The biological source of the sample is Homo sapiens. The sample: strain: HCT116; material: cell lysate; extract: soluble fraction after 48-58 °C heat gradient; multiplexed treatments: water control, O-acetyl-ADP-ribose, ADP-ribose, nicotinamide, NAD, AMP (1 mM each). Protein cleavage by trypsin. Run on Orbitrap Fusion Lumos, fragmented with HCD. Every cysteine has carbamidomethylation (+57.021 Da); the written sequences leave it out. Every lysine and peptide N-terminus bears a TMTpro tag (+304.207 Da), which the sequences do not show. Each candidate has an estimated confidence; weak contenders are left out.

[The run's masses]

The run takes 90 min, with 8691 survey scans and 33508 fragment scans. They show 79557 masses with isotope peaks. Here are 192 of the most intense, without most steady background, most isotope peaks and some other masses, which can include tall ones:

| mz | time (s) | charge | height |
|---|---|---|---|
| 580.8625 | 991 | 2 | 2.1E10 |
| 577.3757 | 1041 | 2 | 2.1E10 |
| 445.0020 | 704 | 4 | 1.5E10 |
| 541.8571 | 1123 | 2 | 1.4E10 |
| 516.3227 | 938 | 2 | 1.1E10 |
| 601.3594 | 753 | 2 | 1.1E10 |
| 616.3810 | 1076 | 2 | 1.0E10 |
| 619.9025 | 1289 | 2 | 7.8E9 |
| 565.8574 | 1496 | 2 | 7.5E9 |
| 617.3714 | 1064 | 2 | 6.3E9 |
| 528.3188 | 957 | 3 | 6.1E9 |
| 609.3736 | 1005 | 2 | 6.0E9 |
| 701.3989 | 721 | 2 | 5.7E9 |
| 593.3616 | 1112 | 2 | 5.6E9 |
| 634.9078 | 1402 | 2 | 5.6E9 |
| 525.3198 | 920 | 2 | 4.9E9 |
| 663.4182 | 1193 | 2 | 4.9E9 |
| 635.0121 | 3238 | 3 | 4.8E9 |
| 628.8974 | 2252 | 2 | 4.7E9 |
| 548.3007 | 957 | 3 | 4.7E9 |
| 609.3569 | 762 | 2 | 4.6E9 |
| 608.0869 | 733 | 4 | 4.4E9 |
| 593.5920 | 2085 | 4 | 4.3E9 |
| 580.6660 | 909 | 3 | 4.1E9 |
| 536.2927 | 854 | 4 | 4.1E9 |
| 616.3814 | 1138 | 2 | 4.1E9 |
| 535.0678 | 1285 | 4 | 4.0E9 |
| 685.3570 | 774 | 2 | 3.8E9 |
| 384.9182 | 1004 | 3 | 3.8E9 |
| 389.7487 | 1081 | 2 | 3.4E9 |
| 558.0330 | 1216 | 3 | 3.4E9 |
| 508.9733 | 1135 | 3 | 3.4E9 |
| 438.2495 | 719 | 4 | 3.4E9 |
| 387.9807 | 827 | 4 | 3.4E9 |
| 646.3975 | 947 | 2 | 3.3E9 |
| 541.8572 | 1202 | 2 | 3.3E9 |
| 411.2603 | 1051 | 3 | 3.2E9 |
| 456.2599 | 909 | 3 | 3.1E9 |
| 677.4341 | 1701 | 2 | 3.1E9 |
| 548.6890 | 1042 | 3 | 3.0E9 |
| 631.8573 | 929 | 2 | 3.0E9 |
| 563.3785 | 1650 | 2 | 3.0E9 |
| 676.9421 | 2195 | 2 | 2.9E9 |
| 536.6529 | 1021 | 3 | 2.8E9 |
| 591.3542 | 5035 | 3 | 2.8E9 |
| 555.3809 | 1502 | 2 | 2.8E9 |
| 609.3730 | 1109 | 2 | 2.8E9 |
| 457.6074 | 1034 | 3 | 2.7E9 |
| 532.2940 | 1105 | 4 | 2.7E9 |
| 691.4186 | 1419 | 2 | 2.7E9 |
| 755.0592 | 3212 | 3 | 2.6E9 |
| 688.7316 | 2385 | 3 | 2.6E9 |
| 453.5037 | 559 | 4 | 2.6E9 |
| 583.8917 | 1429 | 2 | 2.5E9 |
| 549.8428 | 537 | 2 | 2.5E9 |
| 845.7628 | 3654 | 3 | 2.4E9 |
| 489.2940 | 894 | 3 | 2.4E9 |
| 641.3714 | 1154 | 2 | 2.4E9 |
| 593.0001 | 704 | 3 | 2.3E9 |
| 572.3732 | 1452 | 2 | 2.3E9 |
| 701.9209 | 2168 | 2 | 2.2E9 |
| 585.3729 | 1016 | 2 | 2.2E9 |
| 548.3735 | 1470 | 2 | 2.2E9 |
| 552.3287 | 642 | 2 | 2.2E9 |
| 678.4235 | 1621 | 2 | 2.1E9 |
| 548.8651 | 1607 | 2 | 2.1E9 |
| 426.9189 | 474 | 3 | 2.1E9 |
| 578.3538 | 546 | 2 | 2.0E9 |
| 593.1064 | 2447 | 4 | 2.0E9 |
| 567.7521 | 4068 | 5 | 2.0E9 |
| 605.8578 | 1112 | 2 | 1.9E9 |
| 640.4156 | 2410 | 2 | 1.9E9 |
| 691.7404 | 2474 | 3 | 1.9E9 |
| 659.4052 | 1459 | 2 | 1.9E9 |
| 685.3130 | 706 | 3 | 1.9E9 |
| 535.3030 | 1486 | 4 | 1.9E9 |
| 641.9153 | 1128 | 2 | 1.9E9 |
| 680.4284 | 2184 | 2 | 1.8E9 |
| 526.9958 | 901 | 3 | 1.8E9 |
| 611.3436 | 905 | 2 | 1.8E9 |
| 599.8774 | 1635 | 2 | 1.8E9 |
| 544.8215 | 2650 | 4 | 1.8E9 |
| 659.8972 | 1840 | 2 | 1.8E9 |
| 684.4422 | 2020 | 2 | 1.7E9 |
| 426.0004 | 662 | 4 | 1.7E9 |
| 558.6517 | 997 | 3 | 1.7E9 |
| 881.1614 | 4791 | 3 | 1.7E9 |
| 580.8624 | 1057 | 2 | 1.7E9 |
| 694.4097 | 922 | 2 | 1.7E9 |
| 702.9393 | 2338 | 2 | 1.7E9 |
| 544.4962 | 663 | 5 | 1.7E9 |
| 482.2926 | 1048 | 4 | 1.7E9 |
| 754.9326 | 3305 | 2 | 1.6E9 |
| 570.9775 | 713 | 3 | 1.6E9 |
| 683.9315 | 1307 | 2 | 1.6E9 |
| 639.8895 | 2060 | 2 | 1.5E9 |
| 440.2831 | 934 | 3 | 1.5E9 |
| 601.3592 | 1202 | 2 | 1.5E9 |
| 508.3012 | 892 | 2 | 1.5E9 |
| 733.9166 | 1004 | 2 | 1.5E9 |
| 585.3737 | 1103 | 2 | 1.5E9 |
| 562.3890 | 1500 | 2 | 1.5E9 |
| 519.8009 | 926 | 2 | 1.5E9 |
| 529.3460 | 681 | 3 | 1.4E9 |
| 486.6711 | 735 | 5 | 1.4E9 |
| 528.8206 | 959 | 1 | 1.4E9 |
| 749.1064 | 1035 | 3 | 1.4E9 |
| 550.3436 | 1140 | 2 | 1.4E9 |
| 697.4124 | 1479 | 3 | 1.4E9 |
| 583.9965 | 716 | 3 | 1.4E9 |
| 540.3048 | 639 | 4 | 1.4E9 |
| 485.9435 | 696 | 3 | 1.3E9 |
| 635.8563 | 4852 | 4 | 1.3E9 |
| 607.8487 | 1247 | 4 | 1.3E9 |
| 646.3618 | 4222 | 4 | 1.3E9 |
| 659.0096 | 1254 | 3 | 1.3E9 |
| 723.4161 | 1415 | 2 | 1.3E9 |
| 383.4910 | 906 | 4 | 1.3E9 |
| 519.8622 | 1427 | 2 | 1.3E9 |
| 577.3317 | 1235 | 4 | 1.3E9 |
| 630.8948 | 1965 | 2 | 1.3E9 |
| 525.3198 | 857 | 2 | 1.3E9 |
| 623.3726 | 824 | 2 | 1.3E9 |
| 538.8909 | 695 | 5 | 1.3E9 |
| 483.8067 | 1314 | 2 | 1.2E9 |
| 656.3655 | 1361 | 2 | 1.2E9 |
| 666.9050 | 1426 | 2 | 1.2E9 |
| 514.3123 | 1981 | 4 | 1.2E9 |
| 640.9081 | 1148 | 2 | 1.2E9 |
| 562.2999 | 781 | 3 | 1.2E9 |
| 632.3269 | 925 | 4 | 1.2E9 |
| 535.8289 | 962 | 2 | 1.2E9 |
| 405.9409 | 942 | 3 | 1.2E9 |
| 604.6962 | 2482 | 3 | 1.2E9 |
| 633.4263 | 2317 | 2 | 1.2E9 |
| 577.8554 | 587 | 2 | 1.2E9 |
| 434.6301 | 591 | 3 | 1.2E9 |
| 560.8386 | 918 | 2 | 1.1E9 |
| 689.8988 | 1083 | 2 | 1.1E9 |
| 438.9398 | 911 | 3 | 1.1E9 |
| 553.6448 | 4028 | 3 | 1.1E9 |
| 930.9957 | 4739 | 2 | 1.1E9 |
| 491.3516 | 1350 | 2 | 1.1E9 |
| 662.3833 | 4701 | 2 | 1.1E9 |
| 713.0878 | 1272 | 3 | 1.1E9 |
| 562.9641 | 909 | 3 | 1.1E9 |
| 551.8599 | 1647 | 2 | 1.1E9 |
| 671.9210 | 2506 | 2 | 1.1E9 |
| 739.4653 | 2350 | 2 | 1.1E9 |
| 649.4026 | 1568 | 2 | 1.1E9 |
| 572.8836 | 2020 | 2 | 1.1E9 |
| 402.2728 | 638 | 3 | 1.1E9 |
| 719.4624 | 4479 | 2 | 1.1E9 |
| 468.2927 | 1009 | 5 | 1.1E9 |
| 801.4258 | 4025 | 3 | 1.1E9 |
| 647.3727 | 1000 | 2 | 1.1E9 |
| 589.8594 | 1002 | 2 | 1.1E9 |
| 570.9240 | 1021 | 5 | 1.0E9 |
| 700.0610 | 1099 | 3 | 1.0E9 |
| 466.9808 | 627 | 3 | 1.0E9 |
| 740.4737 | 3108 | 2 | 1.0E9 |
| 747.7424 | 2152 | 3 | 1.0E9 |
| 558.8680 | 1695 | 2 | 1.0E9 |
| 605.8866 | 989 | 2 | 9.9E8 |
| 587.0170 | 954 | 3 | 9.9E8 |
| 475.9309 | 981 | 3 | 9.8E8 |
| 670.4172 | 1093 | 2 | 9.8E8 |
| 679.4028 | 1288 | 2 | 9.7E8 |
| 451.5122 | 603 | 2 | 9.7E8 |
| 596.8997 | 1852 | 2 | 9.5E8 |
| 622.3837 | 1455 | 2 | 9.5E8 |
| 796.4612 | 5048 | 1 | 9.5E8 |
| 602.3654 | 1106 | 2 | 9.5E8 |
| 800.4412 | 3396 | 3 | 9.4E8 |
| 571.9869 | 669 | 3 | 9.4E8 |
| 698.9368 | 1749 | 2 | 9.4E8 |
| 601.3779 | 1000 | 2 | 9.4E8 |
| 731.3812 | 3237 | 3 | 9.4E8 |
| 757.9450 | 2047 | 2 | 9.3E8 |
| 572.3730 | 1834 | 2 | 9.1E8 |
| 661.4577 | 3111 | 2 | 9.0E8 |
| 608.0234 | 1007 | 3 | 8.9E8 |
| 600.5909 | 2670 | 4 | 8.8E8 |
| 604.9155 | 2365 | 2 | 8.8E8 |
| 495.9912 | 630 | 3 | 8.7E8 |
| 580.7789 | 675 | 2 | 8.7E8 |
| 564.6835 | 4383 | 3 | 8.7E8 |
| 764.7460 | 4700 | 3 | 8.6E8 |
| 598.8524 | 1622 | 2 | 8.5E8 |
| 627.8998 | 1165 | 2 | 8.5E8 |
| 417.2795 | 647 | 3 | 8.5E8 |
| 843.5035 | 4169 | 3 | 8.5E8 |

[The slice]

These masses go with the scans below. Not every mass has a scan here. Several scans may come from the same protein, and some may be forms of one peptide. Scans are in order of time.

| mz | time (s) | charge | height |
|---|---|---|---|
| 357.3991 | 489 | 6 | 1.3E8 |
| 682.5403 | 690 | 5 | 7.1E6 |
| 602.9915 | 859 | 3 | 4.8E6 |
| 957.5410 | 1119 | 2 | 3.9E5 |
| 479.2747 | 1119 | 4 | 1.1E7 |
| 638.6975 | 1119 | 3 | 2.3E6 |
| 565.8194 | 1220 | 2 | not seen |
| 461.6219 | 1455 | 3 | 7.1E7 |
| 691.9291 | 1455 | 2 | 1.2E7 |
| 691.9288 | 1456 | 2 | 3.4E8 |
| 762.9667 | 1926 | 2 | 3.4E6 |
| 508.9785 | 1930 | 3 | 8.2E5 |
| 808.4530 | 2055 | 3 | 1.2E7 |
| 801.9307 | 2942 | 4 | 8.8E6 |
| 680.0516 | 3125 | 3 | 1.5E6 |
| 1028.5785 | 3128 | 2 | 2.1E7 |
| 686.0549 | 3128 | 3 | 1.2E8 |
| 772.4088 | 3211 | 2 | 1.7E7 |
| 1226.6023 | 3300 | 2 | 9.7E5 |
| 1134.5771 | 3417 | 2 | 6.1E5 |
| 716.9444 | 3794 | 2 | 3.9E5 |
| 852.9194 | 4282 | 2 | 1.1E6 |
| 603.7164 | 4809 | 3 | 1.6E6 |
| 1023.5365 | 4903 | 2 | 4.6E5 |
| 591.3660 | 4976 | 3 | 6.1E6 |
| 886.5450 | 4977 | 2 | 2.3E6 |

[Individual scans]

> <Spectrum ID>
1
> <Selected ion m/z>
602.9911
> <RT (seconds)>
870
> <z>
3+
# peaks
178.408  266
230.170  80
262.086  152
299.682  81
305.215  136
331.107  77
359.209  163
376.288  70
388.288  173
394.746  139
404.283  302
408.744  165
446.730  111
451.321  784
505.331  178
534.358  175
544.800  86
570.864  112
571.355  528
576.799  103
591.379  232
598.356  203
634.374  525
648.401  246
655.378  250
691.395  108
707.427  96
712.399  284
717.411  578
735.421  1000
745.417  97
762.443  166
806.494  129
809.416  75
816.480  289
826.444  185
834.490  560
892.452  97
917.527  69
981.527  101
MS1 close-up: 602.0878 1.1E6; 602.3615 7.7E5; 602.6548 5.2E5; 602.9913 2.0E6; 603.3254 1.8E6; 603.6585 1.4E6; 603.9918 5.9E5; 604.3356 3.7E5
Assignments:
- 451.321: y1 +K
- 598.356: y2 +M(+15.99)
- 299.682: y2 2+
- 655.378: y3 +G
- 712.399: y4 +G
- 826.444: y5 +N
- 404.283: b1 +V
- 505.331: b2 +T
- 634.374: b3 +E
- 735.421: b4 +T
- 834.490: b5 +V
- 981.527: b6 +M(+15.99)
- 534.358: y2-CH4SO
- 591.379: y3-CH4SO
- 648.401: y4-CH4SO
- 762.443: y5-CH4SO
- 809.416: y5-NH3
- 717.411: b4-H2O
- 816.480: b5-H2O
- 917.527: b6-CH4SO
- 376.288: a1
- 707.427: a4
- 806.494: a5
- 262.086: int. M(+15.99)N
- 305.215: tag ion
Leading candidate: VTETVM(+15.99)NGGM(+15.99)K
Match confidence: 99%
Protein: Serine/threonine-protein phosphatase 6 regulatory subunit 3 (PPP6R3, Q5H9R7)

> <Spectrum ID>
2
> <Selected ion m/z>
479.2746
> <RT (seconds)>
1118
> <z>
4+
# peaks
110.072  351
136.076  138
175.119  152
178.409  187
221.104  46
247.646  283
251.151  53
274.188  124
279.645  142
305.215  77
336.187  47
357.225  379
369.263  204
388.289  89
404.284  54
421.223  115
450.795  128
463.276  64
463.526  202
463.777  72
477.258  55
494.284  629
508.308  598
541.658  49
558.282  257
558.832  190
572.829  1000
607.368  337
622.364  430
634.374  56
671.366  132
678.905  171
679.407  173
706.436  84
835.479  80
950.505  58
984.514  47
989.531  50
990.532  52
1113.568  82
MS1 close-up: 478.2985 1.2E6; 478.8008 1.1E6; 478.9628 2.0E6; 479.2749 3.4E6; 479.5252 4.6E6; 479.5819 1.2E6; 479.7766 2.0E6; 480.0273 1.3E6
Assignments:
- 175.119: y1 +R
- 274.188: y2 +V
- 421.223: y3 +M(+15.99)
- 558.282: y4 +H
- 279.645: y4 2+
- 671.366: y5 +L
- 336.187: y5 2+
- 369.263: b1 2+ +K
- 450.795: b2 2+ +Y
- 508.308: b3 2+ +D
- 572.829: b4 2+ +E
- 622.364: b5 2+ +V
- 678.905: b6 2+ +L
- 357.225: y3-CH4SO
- 494.284: y4-CH4SO
- 247.646: y4-CH4SO 2+
- 607.368: y5-CH4SO
- 706.436: y6-CH4SO
- 835.479: y7-CH4SO
- 950.505: y8-CH4SO
- 1113.568: y9-CH4SO
- 463.276: parent-CH4SO 4+
- 251.151: int. LH
- 110.072: immonium H
- 136.076: immonium Y
- 305.215: tag ion
- 679.407: b6 2+ isotope
Leading candidate: KYDEVLHM(+15.99)VR
Match confidence: 99%
Protein: Coatomer subunit alpha (COPA, P53621)

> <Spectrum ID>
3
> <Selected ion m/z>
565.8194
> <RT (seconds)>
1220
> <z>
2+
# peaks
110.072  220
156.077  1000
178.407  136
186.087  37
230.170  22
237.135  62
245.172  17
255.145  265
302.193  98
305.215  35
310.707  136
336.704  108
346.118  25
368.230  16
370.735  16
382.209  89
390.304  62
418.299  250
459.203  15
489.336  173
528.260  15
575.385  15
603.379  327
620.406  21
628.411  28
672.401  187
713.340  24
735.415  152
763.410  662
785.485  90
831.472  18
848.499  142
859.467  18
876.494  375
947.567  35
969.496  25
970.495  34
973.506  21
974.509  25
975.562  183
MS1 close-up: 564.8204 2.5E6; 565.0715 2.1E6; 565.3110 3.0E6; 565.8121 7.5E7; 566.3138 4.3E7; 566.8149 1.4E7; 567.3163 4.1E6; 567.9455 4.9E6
Assignments:
- 156.077: y1 +H
- 255.145: y2 +V
- 368.230: y3 +I
- 528.260: y4 +C
- 713.340: y6 +AN
- 418.299: b1 +I
- 489.336: b2 +A
- 603.379: b3 +N
- 763.410: b4 +C
- 876.494: b5 +I
- 975.562: b6 +V
- 237.135: y2-H2O
- 859.467: b5-NH3
- 390.304: a1
- 575.385: a3
- 735.415: a4
- 848.499: a5
- 947.567: a6
- 186.087: int. AN
- 346.118: int. ANC
- 459.203: int. ANCI
- 110.072: immonium H
- 305.215: tag ion
Leading candidate: IANCIVH
Match confidence: 99%
Protein: Serine/threonine-protein phosphatase 6 regulatory subunit 3 (PPP6R3, Q5H9R7)

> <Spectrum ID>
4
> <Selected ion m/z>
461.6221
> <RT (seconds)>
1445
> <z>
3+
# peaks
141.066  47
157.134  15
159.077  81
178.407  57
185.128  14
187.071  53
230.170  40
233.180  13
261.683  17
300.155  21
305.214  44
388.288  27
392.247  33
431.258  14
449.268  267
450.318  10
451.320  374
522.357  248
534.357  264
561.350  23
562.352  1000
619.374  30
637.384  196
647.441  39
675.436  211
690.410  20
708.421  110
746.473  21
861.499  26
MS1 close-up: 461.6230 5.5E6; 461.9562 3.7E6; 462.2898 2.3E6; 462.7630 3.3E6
Assignments:
- 451.320: y1 +K
- 522.357: y2 +A
- 261.683: y2 2+
- 637.384: y3 +D
- 708.421: y4 +A
- 392.247: b1 +S
- 449.268: b2 +G
- 562.352: b3 +L
- 675.436: b4 +I
- 746.473: b5 +A
- 861.499: b6 +D
- 619.374: y3-H2O
- 690.410: y4-H2O
- 431.258: b2-H2O
- 534.357: a3
- 647.441: a4
- 157.134: int. IA-CO
- 159.077: int. AD-CO
- 185.128: int. IA
- 187.071: int. AD
- 300.155: int. IAD
- 305.214: tag ion
Leading candidate: SGLIADAK
Match confidence: 99%
Protein: Proteasome subunit alpha type-5 (PSMA5, P28066)

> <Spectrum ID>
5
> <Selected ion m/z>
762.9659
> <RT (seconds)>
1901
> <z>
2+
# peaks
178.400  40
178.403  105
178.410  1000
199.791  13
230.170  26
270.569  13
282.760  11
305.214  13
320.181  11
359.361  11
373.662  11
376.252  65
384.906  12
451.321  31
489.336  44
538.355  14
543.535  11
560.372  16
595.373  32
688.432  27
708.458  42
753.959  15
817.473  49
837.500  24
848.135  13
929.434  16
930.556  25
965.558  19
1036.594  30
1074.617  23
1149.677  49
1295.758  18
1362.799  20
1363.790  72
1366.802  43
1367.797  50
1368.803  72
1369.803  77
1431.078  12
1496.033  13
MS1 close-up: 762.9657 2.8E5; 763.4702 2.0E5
Assignments:
- 451.321: y1 +K
- 538.355: y2 +S
- 595.373: y3 +G
- 708.458: y4 +L
- 837.500: y5 +E
- 965.558: y6 +Q
- 1036.594: y7 +A
- 1149.677: y8 +I
- 376.252: b1 +A
- 489.336: b2 +I
- 560.372: b3 +A
- 688.432: b4 +Q
- 817.473: b5 +E
- 930.556: b6 +L
- 1074.617: b8 +GS
- 753.959: parent-H2O 2+
- 305.214: tag ion
Leading candidate: AIAQELGSK
Match confidence: 99%
Protein: RuvB-like 1 (RUVBL1, Q9Y265)

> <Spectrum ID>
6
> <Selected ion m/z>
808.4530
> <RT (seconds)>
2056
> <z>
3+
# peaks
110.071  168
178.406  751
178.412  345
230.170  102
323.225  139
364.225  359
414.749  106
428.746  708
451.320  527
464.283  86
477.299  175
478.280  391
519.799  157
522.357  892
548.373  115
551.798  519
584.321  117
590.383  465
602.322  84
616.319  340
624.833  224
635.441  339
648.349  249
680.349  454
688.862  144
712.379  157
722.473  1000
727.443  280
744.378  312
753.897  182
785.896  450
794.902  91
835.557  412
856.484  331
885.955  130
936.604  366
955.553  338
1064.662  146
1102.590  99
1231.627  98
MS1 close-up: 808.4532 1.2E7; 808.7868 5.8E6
Assignments:
- 451.320: y1 +K
- 522.357: y2 +A
- 635.441: y3 +I
- 722.473: y4 +S
- 835.557: y5 +I
- 936.604: y6 +T
- 1064.662: y7 +Q
- 477.299: b2 +TA
- 590.383: b3 +I
- 727.443: b4 +H
- 364.225: b4 2+
- 856.484: b5 +E
- 428.746: b5 2+
- 955.553: b6 +V
- 478.280: b6 2+
- 1102.590: b7 +M(+15.99)
- 551.798: b7 2+
- 1231.627: b8 +E
- 616.319: b8 2+
- 680.349: b9 2+ +Q
- 744.378: b10 2+ +Q
- 794.902: b11 2+ +T
- 785.896: b11-H2O 2+
- 885.955: b13-H2O 2+
- 110.071: immonium H
Leading candidate: TAIHEVM(+15.99)EQQTISIAK
Match confidence: 99%
Protein: DNA replication licensing factor MCM7 (MCM7, P33993)

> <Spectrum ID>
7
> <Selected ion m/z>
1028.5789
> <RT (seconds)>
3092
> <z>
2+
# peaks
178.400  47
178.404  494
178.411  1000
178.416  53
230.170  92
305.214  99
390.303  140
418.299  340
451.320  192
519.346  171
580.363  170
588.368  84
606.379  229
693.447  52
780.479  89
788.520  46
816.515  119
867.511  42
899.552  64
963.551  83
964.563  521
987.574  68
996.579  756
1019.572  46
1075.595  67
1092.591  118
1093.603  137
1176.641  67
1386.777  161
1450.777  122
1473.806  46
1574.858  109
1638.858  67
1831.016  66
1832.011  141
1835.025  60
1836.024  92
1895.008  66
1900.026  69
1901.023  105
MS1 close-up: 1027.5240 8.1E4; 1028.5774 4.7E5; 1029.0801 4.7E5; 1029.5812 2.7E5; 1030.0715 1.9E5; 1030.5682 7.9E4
Assignments:
- 451.320: y1 +K
- 580.363: y2 +E
- 693.447: y3 +I
- 780.479: y4 +S
- 867.511: y5 +S
- 964.563: y6 +P
- 1093.603: y7 +E
- 1450.777: y10 +PLM(+15.99)
- 1638.858: y12 +TS
- 418.299: b1 +I
- 519.346: b2 +T
- 606.379: b3 +S
- 816.515: b5 +PL
- 963.551: b6 +M(+15.99)
- 1092.591: b7 +E
- 1075.595: y7-H2O
- 1176.641: y8-CH4SO
- 1386.777: y10-CH4SO
- 1473.806: y11-CH4SO
- 1574.858: y12-CH4SO
- 588.368: b3-H2O
- 899.552: b6-CH4SO
- 390.303: a1
- 788.520: a5
- 996.579: parent-CH4SO 2+
- 1019.572: parent-H2O 2+
- 305.214: tag ion
Leading candidate: ITSPLM(+15.99)EPSSIEK
Match confidence: 99%
Protein: Proteasome subunit alpha type-5 (PSMA5, P28066)

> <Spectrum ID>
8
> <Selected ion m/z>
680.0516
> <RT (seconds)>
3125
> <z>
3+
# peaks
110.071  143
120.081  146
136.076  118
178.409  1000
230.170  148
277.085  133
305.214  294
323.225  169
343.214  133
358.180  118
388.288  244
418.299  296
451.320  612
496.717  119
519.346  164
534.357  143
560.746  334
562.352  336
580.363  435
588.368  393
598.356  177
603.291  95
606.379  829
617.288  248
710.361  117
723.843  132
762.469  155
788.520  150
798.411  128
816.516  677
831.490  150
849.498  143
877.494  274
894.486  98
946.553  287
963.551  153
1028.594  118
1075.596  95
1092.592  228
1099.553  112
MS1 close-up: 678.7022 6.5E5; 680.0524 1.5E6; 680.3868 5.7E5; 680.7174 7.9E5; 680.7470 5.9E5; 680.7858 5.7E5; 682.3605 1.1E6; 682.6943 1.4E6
Against scan 7, this peptide measures about 18.01 Da lighter. The peaks in common include scan 7's b1, b2, b3, b5, b6, b7, y1 and y2. Shifted by that mass: scan 7's y4 to 762.469, y5 to 849.498, y6 to 946.553, y7 to 1075.596.
Assignments:
- 451.320: y1 +K
- 580.363: y2 +E
- 762.469: y4 +S(-18.01)I
- 849.498: y5 +S
- 946.553: y6 +P
- 1075.596: y7 +E
- 418.299: b1 +I
- 519.346: b2 +T
- 606.379: b3 +S
- 816.516: b5 +PL
- 963.551: b6 +M(+15.99)
- 1092.592: b7 +E
- 562.352: y2-H2O
- 831.490: y5-H2O
- 588.368: b3-H2O
- 1028.594: b7-CH4SO
- 788.520: a5
- 277.085: int. M(+15.99)E
- 358.180: int. PLM(+15.99)
- 305.214: tag ion
Leading candidate: ITSPLM(+15.99)EPSS(-18.01)IEK
Match confidence: 80%
Protein: Proteasome subunit alpha type-5 (PSMA5, P28066), if the peptide is right

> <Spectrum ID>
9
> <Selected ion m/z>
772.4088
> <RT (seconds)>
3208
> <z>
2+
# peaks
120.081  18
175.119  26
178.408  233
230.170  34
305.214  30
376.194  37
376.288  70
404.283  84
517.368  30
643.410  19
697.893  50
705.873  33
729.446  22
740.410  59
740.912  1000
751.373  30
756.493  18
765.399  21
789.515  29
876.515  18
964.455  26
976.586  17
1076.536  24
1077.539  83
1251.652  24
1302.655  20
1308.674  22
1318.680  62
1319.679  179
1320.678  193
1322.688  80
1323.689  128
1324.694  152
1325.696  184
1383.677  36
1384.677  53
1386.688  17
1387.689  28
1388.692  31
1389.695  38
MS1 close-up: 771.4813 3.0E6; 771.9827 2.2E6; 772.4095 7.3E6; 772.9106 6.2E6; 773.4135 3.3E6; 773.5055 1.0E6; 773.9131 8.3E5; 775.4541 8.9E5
Assignments:
- 175.119: y1 +R
- 376.194: y3 +NS
- 751.373: y6 +FVE
- 404.283: b1 +V
- 517.368: b2 +L
- 1076.536: y9-CH4SO
- 729.446: b4-CH4SO
- 876.515: b5-CH4SO
- 376.288: a1
- 740.410: parent-CH4SO 2+
- 120.081: immonium F
- 305.214: tag ion
Leading candidate: VLM(+15.99)EFVENSR
Match confidence: 90%
Protein: Choline transporter-like protein 1 (SLC44A1, Q8WWI5)

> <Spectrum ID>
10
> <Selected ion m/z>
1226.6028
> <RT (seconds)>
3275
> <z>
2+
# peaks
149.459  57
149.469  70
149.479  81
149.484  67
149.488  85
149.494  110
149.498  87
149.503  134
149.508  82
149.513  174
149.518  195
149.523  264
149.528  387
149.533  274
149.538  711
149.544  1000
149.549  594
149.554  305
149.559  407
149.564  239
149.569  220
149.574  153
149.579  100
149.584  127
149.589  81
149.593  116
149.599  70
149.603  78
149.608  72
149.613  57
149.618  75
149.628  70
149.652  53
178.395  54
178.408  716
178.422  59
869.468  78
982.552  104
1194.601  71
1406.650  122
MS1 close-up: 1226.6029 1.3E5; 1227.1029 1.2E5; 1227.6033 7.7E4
Assignments:
- 869.468: b5
- 982.552: b6 +L
- 1406.650: y12-CH4SO
- 1194.601: parent-CH4SO 2+
Leading candidate: TTYQALPCLPSM(+15.99)YGYPNR
Match confidence: 60%
Protein: Coatomer subunit alpha (COPA, P53621), if the peptide is right

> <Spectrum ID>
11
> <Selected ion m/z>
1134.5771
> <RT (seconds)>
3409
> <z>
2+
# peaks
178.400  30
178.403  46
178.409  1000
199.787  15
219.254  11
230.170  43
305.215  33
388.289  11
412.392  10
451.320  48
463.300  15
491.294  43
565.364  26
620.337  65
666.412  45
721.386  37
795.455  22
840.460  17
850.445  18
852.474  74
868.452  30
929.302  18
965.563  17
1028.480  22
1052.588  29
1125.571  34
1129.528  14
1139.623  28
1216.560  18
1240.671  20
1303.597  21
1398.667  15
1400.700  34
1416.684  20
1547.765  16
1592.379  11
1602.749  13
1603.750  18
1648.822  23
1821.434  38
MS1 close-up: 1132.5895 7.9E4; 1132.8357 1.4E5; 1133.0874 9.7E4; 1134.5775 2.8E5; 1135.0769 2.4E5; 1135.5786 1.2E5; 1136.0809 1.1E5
Assignments:
- 451.320: y1 +K
- 565.364: y2 +N
- 666.412: y3 +T
- 795.455: y4 +E
- 852.474: y5 +G
- 965.563: y6 +L
- 1052.588: y7 +S
- 1139.623: y8 +S
- 1240.671: y9 +T
- 1400.700: y10 +C
- 1547.765: y11 +F
- 1648.822: y12 +T
- 491.294: b1 +W
- 620.337: b2 +E
- 721.386: b3 +T
- 868.452: b4 +F
- 1028.480: b5 +C
- 1129.528: b6 +T
- 1216.560: b7 +S
- 1303.597: b8 +S
- 1416.684: b9 +L
- 1602.749: b11 +GE
- 850.445: b4-H2O
- 1398.667: b9-H2O
- 463.300: a1
- 840.460: a4
- 1125.571: parent-H2O 2+
- 305.215: tag ion
- 1603.750: b11 isotope
Leading candidate: WETFCTSSLGETNK
Match confidence: 99%
Protein: Serine/threonine-protein phosphatase 6 regulatory subunit 3 (PPP6R3, Q5H9R7)

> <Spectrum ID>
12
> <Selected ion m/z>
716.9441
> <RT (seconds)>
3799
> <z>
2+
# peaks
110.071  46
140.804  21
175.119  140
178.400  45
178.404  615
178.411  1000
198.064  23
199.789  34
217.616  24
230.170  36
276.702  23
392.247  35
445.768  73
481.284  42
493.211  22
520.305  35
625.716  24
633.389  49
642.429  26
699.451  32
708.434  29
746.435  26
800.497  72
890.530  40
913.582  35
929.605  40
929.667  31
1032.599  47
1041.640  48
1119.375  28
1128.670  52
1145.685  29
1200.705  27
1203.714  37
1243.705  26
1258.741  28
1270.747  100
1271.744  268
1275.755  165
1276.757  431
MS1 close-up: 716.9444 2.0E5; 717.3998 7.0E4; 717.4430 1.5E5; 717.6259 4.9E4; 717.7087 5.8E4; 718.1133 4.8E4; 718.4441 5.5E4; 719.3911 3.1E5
Assignments:
- 175.119: y1 +R
- 642.429: y6
- 699.451: y7 +G
- 800.497: y8 +T
- 913.582: y9 +L
- 1041.640: y10 +Q
- 392.247: b1 +S
- 520.305: b2 +Q
- 633.389: b3 +L
- 890.530: b6 +TGV
- 1032.599: b8 +AA
- 1145.685: b9 +I
- 708.434: parent-NH3 2+
Leading candidate: SQLTGVAAILR
Match confidence: 99%
Protein: Protein pelota homolog (PELO, Q9BRX2)

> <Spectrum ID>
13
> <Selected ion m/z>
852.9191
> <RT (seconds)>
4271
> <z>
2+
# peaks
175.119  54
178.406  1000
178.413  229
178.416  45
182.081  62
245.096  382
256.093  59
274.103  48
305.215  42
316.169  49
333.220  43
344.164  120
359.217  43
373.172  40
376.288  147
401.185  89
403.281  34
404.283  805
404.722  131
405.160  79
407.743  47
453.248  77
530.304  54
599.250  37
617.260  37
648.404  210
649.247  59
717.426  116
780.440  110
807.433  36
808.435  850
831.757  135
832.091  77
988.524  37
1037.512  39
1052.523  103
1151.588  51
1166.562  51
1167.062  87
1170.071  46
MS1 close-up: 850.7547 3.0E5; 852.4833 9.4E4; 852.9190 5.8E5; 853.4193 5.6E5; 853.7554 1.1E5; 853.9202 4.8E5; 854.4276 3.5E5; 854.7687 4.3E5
Assignments:
- 182.081: y1 +Y
- 404.283: b1 +V
- 648.404: b3 +PF
- 808.435: b4 +C
- 1052.523: b6 +PM(+15.99)
- 1151.588: b7 +V
- 988.524: b6-CH4SO
- 376.288: a1
- 780.440: a4
- 256.093: int. GSE-H2O
- 274.103: int. GSE
- 344.164: int. PM(+15.99)V
- 373.172: int. VGSE
- 401.185: int. PM(+15.99)VG
- 405.160: int. PFC
- 617.260: int. PM(+15.99)VGSE
- 649.247: int. PFCPM(+15.99)
- 305.215: tag ion
Leading candidate: VPFCPM(+15.99)VGSEVY
Match confidence: 99%
Protein: RuvB-like 1 (RUVBL1, Q9Y265)

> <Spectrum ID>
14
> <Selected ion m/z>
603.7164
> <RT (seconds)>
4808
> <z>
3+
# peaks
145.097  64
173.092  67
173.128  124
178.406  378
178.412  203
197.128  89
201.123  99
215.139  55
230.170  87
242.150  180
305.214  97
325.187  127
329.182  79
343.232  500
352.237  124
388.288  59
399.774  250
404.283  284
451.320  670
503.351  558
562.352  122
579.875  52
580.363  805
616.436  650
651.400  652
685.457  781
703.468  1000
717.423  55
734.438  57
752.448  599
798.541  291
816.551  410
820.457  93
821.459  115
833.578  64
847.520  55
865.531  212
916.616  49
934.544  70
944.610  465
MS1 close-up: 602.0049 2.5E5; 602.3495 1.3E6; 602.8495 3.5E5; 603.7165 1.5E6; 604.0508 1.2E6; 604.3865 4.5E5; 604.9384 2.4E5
Assignments:
- 451.320: y1 +K
- 580.363: y2 +E
- 651.400: y3 +A
- 752.448: y4 +T
- 865.531: y5 +L
- 404.283: b1 +V
- 503.351: b2 +V
- 616.436: b3 +I
- 703.468: b4 +S
- 816.551: b5 +L
- 944.610: b6 +Q
- 562.352: y2-H2O
- 734.438: y4-H2O
- 847.520: y5-H2O
- 685.457: b4-H2O
- 798.541: b5-H2O
- 916.616: a6
- 145.097: int. TA-CO
- 173.092: int. TA
- 173.128: int. IS-CO
- 197.128: int. LT-H2O
- 201.123: int. IS
- 215.139: int. LT
- 242.150: int. LQ
- 329.182: int. SLQ
- 305.214: tag ion
Leading candidate: VVISLQLTAEK
Match confidence: 99%
Protein: Peroxiredoxin-6 (PRDX6, P30041)

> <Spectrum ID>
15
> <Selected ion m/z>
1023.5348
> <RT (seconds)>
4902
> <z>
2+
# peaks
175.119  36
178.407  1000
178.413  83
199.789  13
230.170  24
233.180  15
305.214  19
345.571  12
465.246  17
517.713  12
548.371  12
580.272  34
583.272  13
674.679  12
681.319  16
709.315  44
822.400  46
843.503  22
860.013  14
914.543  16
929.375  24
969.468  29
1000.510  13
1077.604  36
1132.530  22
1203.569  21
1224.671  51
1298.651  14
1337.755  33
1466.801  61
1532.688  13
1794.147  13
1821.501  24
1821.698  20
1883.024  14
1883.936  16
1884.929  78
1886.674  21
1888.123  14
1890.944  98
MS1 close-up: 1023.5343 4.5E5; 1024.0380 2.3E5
Assignments:
- 175.119: y1 +R
- 843.503: y8
- 914.543: y9 +A
- 1077.604: y10 +Y
- 1224.671: y11 +F
- 1337.755: y12 +I
- 1466.801: y13 +E
- 465.246: b1 +C
- 580.272: b2 +D
- 709.315: b3 +E
- 822.400: b4 +I
- 969.468: b5 +F
- 1132.530: b6 +Y
- 1203.569: b7 +A
- 1532.688: b11
- 681.319: a3
- 305.214: tag ion
Leading candidate: CDEIFYAGTGNLLLR
Match confidence: 99%
Protein: Coatomer subunit alpha (COPA, P53621)

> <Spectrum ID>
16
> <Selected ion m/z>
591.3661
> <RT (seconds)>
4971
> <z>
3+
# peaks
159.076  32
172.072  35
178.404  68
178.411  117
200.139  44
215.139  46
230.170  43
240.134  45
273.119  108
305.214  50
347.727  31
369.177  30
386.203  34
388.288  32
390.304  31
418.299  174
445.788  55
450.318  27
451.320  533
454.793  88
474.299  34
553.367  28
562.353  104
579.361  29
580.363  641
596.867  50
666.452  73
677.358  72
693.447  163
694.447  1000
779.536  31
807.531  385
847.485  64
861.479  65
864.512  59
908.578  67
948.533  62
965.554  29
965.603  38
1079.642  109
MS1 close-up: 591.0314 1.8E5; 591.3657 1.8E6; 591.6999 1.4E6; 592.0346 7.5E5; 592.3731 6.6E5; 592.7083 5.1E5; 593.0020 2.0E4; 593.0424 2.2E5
Assignments:
- 451.320: y1 +K
- 580.363: y2 +E
- 693.447: y3 +L
- 864.512: y5 +GN
- 965.554: y6 +T
- 418.299: b1 +L
- 694.447: b3 +YL
- 807.531: b4 +I
- 908.578: b5 +T
- 965.603: b6 +G
- 1079.642: b7 +N
- 562.353: y2-H2O
- 847.485: y5-NH3
- 948.533: y6-NH3
- 390.304: a1
- 553.367: a2
- 666.452: a3
- 779.536: a4
- 159.076: int. TG
- 172.072: int. GN
- 215.139: int. IT
- 273.119: int. TGN
- 386.203: int. ITGN
- 305.214: tag ion
Leading candidate: LYLITGNLEK
Match confidence: 99%
Protein: Coatomer subunit alpha (COPA, P53621)

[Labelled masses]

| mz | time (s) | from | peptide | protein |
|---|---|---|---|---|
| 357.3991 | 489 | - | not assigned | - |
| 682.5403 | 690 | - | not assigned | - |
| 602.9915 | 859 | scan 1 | VTETVM(+15.99)NGGM(+15.99)K | PPP6R3 |
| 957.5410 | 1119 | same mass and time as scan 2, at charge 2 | KYDEVLHM(+15.99)VR | COPA |
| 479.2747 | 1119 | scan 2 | KYDEVLHM(+15.99)VR | COPA |
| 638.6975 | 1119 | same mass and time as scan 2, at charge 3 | KYDEVLHM(+15.99)VR | COPA |
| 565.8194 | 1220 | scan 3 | IANCIVH | PPP6R3 |
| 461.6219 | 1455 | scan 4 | SGLIADAK | PSMA5 |
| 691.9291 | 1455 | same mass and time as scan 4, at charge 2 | SGLIADAK | PSMA5 |
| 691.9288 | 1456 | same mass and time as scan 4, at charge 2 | SGLIADAK | PSMA5 |
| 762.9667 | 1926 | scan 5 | AIAQELGSK | RUVBL1 |
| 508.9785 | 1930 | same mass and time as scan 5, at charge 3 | AIAQELGSK | RUVBL1 |
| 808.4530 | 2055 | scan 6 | TAIHEVM(+15.99)EQQTISIAK | MCM7 |
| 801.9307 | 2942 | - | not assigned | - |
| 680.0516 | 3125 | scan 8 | ITSPLM(+15.99)EPSS(-18.01)IEK (uncertain) | PSMA5, if the peptide is right |
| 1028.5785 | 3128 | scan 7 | ITSPLM(+15.99)EPSSIEK | PSMA5 |
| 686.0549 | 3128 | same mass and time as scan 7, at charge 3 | ITSPLM(+15.99)EPSSIEK | PSMA5 |
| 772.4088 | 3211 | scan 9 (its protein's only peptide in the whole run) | VLM(+15.99)EFVENSR | SLC44A1 (rests on one peptide) |
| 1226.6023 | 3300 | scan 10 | TTYQALPCLPSM(+15.99)YGYPNR (uncertain) | COPA, if the peptide is right |
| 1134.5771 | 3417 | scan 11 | WETFCTSSLGETNK | PPP6R3 |
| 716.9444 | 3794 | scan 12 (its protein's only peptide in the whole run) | SQLTGVAAILR | PELO (rests on one peptide) |
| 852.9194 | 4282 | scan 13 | VPFCPM(+15.99)VGSEVY | RUVBL1 |
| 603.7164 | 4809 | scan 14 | VVISLQLTAEK | PRDX6 |
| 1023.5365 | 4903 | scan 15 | CDEIFYAGTGNLLLR | COPA |
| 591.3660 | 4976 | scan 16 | LYLITGNLEK | COPA |
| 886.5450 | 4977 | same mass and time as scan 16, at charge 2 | LYLITGNLEK | COPA |

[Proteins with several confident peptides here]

- Scans 1, 3 and 11: 3 peptides of Serine/threonine-protein phosphatase 6 regulatory subunit 3 (PPP6R3, Q5H9R7). These scans cover residues 464-470, 496-509 and 789-799 of its 873 residues.
- Scans 2, 15 and 16: 3 peptides of Coatomer subunit alpha (COPA, P53621). These scans cover residues 453-467, 607-616 and 706-715 of its 1224 residues. Scan 10 may belong here too.
- Scans 4 and 7: 2 peptides of Proteasome subunit alpha type-5 (PSMA5, P28066). These scans cover residues 54-66 and 79-86 of its 241 residues. Scan 8 may belong here too.
- Scans 5 and 13: 2 peptides of RuvB-like 1 (RUVBL1, Q9Y265). These scans cover residues 82-102 of its 456 residues.